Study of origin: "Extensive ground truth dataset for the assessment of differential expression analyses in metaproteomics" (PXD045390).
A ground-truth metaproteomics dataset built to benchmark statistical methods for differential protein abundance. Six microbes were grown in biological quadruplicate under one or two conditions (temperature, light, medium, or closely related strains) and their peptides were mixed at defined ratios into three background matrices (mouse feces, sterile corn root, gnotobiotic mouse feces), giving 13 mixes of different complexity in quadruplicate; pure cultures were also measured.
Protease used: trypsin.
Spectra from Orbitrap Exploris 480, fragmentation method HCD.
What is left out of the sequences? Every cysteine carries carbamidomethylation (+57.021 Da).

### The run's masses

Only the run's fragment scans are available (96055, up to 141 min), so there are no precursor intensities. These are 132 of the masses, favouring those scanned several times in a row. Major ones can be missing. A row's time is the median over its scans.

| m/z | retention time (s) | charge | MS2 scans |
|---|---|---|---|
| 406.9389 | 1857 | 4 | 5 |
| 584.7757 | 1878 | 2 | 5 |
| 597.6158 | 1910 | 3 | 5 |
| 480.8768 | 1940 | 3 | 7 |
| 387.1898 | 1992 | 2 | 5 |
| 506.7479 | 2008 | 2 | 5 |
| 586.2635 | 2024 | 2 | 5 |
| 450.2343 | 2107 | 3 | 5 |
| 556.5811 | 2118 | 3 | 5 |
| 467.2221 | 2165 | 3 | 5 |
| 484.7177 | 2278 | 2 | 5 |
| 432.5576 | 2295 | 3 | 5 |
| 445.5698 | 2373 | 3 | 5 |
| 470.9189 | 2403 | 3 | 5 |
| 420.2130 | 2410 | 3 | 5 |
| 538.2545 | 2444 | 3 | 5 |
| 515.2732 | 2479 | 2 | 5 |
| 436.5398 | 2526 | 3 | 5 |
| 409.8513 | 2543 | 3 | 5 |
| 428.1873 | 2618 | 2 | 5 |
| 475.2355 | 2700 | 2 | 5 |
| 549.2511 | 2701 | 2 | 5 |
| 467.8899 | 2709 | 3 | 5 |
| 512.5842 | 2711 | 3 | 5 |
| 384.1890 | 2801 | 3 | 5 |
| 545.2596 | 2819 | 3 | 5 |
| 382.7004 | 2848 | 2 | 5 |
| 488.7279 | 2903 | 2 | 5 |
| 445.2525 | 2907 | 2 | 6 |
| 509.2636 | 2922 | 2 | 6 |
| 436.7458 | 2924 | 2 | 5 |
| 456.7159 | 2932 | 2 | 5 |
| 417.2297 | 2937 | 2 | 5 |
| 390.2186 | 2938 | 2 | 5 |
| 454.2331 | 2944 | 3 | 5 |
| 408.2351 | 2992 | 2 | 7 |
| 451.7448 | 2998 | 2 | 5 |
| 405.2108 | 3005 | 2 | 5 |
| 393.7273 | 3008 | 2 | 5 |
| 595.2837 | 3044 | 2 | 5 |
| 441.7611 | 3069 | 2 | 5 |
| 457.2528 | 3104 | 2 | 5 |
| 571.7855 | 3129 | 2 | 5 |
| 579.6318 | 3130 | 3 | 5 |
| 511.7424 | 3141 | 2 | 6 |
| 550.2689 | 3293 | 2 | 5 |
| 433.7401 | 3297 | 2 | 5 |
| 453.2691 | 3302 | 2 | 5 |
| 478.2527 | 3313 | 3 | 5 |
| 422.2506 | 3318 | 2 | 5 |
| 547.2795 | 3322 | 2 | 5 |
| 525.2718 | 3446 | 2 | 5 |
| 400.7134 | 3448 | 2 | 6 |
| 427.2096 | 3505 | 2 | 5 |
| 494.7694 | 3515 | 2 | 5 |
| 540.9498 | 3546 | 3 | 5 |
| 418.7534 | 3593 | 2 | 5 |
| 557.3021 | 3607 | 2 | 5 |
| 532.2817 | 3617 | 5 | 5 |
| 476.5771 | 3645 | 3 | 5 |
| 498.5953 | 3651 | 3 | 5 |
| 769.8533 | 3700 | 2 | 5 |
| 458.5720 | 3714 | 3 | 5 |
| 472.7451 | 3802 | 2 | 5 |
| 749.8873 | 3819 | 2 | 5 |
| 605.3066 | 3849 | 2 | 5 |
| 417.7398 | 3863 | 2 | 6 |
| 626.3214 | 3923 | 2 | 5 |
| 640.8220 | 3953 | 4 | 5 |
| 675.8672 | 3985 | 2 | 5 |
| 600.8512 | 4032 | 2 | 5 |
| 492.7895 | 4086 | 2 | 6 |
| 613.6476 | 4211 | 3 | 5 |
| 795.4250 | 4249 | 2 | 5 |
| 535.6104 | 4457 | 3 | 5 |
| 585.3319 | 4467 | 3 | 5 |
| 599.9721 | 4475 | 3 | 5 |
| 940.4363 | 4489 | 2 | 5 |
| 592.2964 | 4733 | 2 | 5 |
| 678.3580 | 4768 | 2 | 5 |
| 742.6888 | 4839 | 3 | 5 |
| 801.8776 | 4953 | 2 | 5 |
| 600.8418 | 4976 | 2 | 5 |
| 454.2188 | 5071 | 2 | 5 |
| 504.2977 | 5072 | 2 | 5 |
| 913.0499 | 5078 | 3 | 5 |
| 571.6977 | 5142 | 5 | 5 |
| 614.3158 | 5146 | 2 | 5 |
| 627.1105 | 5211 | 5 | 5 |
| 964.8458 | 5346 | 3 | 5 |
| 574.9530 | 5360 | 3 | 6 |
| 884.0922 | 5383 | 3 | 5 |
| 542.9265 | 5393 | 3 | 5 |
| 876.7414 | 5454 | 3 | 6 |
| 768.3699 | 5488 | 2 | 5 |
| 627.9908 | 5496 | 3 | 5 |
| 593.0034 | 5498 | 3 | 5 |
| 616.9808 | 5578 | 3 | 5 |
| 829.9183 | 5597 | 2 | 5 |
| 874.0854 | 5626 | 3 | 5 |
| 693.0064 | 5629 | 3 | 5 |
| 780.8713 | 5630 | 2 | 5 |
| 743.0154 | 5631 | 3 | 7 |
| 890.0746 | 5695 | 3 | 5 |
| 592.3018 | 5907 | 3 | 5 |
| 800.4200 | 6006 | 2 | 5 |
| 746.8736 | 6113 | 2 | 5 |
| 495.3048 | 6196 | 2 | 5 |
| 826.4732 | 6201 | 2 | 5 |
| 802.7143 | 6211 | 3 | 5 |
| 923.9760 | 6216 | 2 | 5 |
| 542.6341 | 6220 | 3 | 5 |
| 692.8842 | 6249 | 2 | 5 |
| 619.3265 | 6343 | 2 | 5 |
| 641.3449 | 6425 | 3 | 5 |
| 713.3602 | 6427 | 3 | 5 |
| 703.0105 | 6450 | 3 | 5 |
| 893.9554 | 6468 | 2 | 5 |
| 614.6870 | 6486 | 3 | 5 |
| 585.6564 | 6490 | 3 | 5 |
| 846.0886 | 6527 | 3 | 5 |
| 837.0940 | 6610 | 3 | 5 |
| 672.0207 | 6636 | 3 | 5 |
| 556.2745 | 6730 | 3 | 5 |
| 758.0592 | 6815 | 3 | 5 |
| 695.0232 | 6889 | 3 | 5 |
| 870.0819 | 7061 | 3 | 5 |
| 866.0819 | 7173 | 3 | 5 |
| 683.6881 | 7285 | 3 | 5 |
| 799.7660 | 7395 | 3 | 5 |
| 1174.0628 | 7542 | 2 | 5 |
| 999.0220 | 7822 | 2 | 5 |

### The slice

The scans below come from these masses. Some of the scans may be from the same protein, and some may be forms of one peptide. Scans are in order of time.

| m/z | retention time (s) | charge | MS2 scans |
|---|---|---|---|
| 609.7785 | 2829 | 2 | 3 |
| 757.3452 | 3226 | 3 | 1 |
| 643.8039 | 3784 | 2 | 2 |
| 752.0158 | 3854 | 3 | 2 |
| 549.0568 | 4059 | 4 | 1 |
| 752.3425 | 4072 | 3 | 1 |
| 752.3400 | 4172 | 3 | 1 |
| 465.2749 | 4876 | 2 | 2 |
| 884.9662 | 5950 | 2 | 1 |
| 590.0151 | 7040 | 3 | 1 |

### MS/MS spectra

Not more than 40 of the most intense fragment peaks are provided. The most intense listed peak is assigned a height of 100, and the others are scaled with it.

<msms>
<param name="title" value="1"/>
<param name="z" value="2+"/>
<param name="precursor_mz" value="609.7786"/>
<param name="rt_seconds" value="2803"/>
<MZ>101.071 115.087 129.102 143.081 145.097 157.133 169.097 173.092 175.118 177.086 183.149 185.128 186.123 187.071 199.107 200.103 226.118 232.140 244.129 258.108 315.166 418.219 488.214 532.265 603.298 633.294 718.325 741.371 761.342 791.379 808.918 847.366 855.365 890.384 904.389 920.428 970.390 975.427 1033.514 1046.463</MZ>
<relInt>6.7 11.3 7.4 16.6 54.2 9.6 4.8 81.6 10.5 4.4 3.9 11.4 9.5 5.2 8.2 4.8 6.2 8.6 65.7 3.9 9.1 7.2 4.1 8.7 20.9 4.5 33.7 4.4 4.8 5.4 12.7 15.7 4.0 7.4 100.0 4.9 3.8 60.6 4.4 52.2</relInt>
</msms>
Peptide matches:
- TAAAGEDANWGR (confident)
Interpreted peaks:
115.09,internal AA-CO
143.08,internal AA
145.10,a(2)
173.09,b(2)
175.12,y(1)
187.07,internal GE
200.10,internal AAG
226.12,b(3)-H2O
232.14,y(2)
244.13,b(3)
258.11,internal AGE
315.17,b(4)
418.22,y(3)
488.21,y(9)²⁺
532.27,y(4)
603.30,y(5)
718.33,y(6)
847.37,y(7)
904.39,y(8)
970.39,b(10)-NH3
975.43,y(9)
1046.46,y(10)

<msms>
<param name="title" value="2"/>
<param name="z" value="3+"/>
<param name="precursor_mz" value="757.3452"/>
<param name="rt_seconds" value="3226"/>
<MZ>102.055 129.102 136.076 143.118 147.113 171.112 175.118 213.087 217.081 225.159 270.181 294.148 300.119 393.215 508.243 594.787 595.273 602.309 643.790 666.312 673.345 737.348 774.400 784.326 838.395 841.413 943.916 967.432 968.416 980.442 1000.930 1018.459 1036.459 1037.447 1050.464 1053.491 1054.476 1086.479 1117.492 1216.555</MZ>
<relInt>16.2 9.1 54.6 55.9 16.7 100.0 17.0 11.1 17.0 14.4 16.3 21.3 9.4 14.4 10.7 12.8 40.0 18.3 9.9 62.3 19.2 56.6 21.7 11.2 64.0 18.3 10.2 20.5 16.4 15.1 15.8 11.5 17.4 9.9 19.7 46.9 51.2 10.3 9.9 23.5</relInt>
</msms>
Peptide matches:
- VAVNGERDPDYSETAASDVM[+15.9949]K (confident)
Interpreted peaks:
102.06,Imm-E
129.10,y(1)-H2O
136.08,Imm-Y
143.12,a(2)
147.11,y(1)
171.11,b(2)
213.09,internal DP
217.08,internal SE
270.18,b(3)
294.15,y(2)
393.22,y(3)
508.24,y(4)
595.27,y(5)
602.31,y(6)-CH4SO
643.79,b(12)-NH3²⁺
666.31,y(6)
737.35,y(7)
774.40,y(8)-CH4SO
838.40,y(8)
841.41,b(8)
943.92,y(17)²⁺
967.43,y(9)
980.44,b(19)-NH3²⁺
1000.93,y(18)²⁺
1018.46,y(19)-CH4SO²⁺
1036.46,b(10)-NH3
1037.45,y(10)-NH3
1050.46,y(19)²⁺
1053.49,b(10)
1054.48,y(10)
1216.56,b(11)

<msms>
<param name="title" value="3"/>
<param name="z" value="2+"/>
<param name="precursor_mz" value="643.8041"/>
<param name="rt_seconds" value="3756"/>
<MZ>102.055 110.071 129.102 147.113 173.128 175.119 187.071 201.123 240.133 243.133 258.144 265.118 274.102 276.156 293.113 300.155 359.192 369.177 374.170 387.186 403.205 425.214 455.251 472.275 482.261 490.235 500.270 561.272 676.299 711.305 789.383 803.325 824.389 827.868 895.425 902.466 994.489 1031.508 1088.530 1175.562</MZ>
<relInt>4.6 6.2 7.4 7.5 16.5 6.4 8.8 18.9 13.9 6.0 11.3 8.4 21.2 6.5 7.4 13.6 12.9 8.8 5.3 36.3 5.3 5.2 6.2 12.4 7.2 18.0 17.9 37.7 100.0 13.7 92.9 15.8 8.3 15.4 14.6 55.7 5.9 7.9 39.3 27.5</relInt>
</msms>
Peptide matches:
- EYVAINGDYRS (fairly confident)
Interpreted peaks:
102.06,a(1)
265.12,a(2)
293.11,b(2)
374.17,b(3)-H2O
425.21,y(3)
711.31,y(6)
824.39,y(7)
895.43,y(8)
994.49,y(9)

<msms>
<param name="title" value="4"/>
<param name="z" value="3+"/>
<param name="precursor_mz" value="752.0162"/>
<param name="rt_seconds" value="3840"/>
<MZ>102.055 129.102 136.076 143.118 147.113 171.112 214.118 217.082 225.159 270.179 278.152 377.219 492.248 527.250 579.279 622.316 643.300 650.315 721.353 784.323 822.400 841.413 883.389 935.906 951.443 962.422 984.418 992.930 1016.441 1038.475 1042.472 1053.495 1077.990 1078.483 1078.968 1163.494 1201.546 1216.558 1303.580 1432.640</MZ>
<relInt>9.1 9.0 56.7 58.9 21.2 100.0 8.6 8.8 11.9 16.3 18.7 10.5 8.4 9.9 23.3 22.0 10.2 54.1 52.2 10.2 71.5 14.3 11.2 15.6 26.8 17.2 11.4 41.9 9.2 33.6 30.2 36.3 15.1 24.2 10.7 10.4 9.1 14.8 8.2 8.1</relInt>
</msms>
Against scan 2, the neutral mass is about 15.99 Da lighter. Recurring here: scan 2's b(2), b(3), b(8), b(10), b(11) and y(1). Moved by the same mass: scan 2's y(3) to 377.22, y(4) to 492.25, y(5) to 579.28, y(6) to 650.32, y(7) to 721.35.
Peptide matches:
- VAVNGERDPDYSETAASDVMK (confident)
Interpreted peaks:
102.06,Imm-E
129.10,y(1)-H2O
136.08,Imm-Y
143.12,a(2)
147.11,y(1)
171.11,b(2)
214.12,internal VN
217.08,internal SE
270.18,b(3)
278.15,y(2)
377.22,y(3)
492.25,y(4)
527.25,b(10)²⁺
579.28,y(5)
643.30,b(12)-H2O²⁺
650.32,y(6)
721.35,y(7)
822.40,y(8)
841.41,b(8)
935.91,y(17)²⁺
951.44,y(9)
984.42,y(18)-NH3²⁺
992.93,y(18)²⁺
1038.48,y(10)
1042.47,y(19)²⁺
1053.50,b(10)
1077.99,y(20)²⁺
1078.48,y(20)²⁺+i
1201.55,y(11)
1216.56,b(11)
1303.58,b(12)
1432.64,b(13)

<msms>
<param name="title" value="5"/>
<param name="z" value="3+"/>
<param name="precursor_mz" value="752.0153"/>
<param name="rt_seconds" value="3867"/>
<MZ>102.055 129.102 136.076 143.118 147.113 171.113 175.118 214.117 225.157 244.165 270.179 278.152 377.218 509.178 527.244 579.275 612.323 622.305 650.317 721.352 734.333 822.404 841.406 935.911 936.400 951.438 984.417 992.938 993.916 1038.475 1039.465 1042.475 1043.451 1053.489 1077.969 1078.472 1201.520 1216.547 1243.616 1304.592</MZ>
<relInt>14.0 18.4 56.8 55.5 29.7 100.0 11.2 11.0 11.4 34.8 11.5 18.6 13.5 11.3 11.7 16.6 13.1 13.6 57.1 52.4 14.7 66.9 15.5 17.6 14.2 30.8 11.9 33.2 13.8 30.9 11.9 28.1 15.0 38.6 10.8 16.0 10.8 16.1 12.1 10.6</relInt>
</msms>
Same precursor as scan 4 and at about the same time. Shared peaks include scan 4's y(8), y(9), y(10), y(11), y(17)²⁺, y(18)²⁺, y(19)²⁺ and y(20)²⁺.
Peptide matches:
- VAVNGERDPDYSETAASDVMK (confident)
Interpreted peaks:
102.06,Imm-E
129.10,y(1)-H2O
136.08,Imm-Y
143.12,a(2)
147.11,y(1)
171.11,b(2)
214.12,internal VN
270.18,b(3)
278.15,y(2)
377.22,y(3)
527.24,b(10)²⁺
579.28,y(5)
650.32,y(6)
721.35,y(7)
822.40,y(8)
841.41,b(8)
935.91,y(17)²⁺
951.44,y(9)
984.42,y(18)-NH3²⁺
992.94,y(18)²⁺
1038.48,y(10)
1042.48,y(19)²⁺
1053.49,b(10)
1077.97,y(20)²⁺
1078.47,y(20)²⁺+i
1201.52,y(11)
1216.55,b(11)

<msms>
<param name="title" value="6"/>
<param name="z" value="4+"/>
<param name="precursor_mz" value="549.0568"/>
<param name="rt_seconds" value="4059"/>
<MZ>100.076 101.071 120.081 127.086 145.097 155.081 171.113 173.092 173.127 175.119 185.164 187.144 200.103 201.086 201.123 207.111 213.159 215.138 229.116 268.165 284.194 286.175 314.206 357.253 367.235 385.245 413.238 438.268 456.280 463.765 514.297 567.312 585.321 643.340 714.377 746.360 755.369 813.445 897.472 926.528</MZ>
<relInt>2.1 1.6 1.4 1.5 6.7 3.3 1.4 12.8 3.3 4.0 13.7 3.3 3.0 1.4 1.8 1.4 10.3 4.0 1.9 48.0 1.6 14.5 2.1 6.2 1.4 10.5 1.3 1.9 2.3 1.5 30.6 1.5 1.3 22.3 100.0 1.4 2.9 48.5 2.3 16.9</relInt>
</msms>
Peptide matches: none found
Part of the spectrum fits: ATLVAEPLER [z=2] - b(2) 173.09, y(1) 175.12, b(3) 286.18, b(4) 385.25, b(5) 456.28, y(4) 514.30, b(6) 585.32, y(5) 643.34, y(6) 714.38, y(7) 813.45, y(8) 926.53

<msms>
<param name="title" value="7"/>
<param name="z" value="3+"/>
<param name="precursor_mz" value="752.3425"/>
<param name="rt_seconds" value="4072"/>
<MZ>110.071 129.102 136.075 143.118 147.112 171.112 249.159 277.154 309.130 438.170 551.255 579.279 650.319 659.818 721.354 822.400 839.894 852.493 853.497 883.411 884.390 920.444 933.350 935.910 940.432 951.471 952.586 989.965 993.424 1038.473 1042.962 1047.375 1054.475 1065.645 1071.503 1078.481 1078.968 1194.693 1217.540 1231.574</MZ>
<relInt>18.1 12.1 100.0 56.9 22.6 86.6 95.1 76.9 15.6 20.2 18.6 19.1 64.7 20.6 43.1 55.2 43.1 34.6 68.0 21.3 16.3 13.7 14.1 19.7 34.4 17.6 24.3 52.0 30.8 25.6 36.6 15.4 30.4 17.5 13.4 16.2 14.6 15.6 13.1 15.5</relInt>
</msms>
Relative to scan 4, this peptide measures about 0.98 Da heavier. Shared peaks include scan 4's b(2), y(1), y(5), y(6), y(7), y(8), y(10) and y(17)²⁺. Moved by the same mass, divided by the ion's charge: scan 4's b(10) to 1054.48, b(11) to 1217.54, y(18)²⁺ to 993.42, y(19)²⁺ to 1042.96, y(20)²⁺ to 1078.48.
Peptide matches:
- VAVN[+0.9840]GERDPDYSETAASDVMK (confident)
Interpreted peaks:
129.10,y(1)-H2O
136.08,Imm-Y
143.12,a(2)
147.11,y(1)
171.11,b(2)
579.28,y(5)
650.32,y(6)
721.35,y(7)
822.40,y(8)
935.91,y(17)²⁺
993.42,y(18)²⁺
1038.47,y(10)
1042.96,y(19)²⁺
1054.48,b(10)
1078.48,y(20)²⁺
1217.54,b(11)

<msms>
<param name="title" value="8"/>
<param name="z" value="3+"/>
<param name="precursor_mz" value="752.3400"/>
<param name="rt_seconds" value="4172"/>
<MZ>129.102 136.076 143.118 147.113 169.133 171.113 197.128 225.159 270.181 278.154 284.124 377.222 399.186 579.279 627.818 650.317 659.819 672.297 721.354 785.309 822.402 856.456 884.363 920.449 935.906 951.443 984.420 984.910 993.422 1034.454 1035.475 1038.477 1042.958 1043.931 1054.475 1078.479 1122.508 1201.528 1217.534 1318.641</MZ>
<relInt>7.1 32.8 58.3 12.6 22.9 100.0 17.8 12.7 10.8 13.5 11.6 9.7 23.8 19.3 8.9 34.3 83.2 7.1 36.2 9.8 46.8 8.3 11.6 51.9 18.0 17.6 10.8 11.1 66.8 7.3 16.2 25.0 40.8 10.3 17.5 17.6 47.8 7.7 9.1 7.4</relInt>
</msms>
The same precursor as scan 7, but 2 min later. The peaks in common include that scan's y(6), y(7), y(8), y(10), y(17)²⁺, y(18)²⁺, y(19)²⁺ and y(20)²⁺.
Peptide matches:
- VAVN[+0.9840]GERDPDYSETAASDVMK (confident)
Interpreted peaks:
129.10,y(1)-H2O
136.08,Imm-Y
143.12,a(2)
147.11,y(1)
171.11,b(2)
270.18,b(3)
278.15,y(2)
377.22,y(3)
579.28,y(5)
650.32,y(6)
721.35,y(7)
822.40,y(8)
935.91,y(17)²⁺
951.44,y(9)
984.42,y(18)-H2O²⁺
984.91,y(18)-NH3²⁺
993.42,y(18)²⁺
1038.48,y(10)
1042.96,y(19)²⁺
1054.48,b(10)
1078.48,y(20)²⁺
1201.53,y(11)
1217.53,b(11)

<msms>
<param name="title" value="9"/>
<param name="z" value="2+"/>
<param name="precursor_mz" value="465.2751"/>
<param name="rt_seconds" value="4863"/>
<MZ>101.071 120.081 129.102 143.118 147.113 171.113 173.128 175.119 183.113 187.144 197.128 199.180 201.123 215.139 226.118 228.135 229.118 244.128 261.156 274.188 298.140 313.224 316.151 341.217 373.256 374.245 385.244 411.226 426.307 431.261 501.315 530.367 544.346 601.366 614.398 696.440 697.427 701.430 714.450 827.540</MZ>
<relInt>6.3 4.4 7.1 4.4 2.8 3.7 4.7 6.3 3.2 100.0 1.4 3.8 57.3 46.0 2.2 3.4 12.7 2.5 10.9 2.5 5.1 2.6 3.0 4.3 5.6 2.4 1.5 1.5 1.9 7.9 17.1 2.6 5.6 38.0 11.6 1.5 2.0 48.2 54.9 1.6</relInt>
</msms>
Peptide matches:
- DLSLQVVR (confident)
Interpreted peaks:
101.07,Imm-Q
175.12,y(1)
201.12,a(2)
229.12,b(2)
274.19,y(2)
298.14,b(3)-H2O
316.15,b(3)
341.22,internal LQV
373.26,y(3)
411.23,b(4)-H2O
501.32,y(4)
614.40,y(5)
701.43,y(6)
Probable co-eluting peptide: TLIGLGLNK [z=2] - y(1) 147.11, b(2) 215.14, y(2) 261.16, b(4) 385.24, y(4) 431.26, y(5) 544.35, y(6) 601.37, y(7) 714.45, y(8) 827.54

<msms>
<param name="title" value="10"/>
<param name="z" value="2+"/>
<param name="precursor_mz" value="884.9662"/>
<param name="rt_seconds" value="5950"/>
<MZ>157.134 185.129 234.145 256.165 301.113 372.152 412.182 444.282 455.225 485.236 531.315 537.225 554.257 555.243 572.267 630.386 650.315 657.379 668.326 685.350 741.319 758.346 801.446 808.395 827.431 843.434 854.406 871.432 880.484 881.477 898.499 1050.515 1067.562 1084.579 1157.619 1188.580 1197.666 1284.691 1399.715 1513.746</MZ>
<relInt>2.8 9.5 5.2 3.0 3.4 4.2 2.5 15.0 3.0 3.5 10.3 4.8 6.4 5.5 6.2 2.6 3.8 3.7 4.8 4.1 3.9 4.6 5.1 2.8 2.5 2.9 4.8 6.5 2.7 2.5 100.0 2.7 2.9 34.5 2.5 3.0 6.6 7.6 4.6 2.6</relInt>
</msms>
Peptide matches:
- IAANDSLWPGNVSPISK (confident)
Interpreted peaks:
157.13,a(2)
185.13,b(2)
234.15,y(2)
256.17,b(3)
301.11,internal AND
372.15,internal AAND
444.28,y(4)
455.23,internal PGNVS
485.24,b(5)
531.32,y(5)
554.26,b(6)-H2O
555.24,b(6)-NH3
572.27,b(6)
630.39,y(6)
668.33,b(7)-NH3
685.35,b(7)
801.45,y(8)
843.43,a(8)
854.41,b(8)-NH3
871.43,b(8)
880.48,y(9)-H2O
881.48,y(9)-NH3
898.50,y(9)
1084.58,y(10)
1197.67,y(11)
1284.69,y(12)
1399.72,y(13)

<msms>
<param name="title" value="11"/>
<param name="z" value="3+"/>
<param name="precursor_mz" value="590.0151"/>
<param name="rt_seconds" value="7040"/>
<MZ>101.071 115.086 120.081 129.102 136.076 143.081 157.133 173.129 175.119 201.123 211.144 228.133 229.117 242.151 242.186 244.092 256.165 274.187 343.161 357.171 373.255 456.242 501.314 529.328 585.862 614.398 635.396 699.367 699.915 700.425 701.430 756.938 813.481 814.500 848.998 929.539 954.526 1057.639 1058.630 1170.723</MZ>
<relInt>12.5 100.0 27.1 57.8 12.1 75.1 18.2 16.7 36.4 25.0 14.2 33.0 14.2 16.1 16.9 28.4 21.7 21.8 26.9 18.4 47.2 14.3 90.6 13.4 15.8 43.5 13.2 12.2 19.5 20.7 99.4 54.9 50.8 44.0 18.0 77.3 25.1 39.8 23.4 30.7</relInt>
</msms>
Compared with scan 9, this peptide measures about 838.49 Da heavier. The peaks in common include that scan's y(1), y(2), y(3), y(4), y(5) and y(6).
Peptide matches:
- AALNEVLKDLSLQVVR (confident)
Interpreted peaks:
101.07,Imm-Q
115.09,a(2)
143.08,b(2)
173.13,internal LS-CO
175.12,y(1)
201.12,internal LS
228.13,internal LN
229.12,internal EV
242.15,internal LQ
242.19,internal LK
244.09,internal NE
256.17,b(3)
274.19,y(2)
343.16,internal NEV
373.26,y(3)
456.24,internal LNEV
501.31,y(4)
585.86,y(10)²⁺
614.40,y(5)
635.40,y(11)²⁺
699.92,y(12)²⁺
701.43,y(6)
756.94,y(13)²⁺
813.48,y(14)²⁺
849.00,y(15)²⁺
929.54,y(8)
954.53,b(9)
1057.64,y(9)
1170.72,y(10)

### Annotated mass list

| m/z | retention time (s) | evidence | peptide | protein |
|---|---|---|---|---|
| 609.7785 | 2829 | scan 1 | TAAAGEDANWGR | argJ |
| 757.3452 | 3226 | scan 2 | VAVNGERDPDYSETAASDVM[+15.9949]K | argJ |
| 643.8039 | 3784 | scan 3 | EYVAINGDYRS | argJ |
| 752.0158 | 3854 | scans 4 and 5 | VAVNGERDPDYSETAASDVMK | argJ |
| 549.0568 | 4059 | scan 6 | unassigned | - |
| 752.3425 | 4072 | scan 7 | VAVN[+0.9840]GERDPDYSETAASDVMK | argJ |
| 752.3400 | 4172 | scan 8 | VAVN[+0.9840]GERDPDYSETAASDVMK | argJ |
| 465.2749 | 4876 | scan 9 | DLSLQVVR | argJ |
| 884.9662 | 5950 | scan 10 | IAANDSLWPGNVSPISK | lgt |
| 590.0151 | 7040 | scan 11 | AALNEVLKDLSLQVVR | argJ |

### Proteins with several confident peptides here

- Scans 1, 2, 3, 4, 5, 7, 8, 9 and 11: 5 peptides of Arginine biosynthesis bifunctional protein ArgJ (argJ, Q1MB99, Rhizobium johnstonii). These scans cover residues 267-282, 319-330, 356-376 and 403-413 of its 413 residues.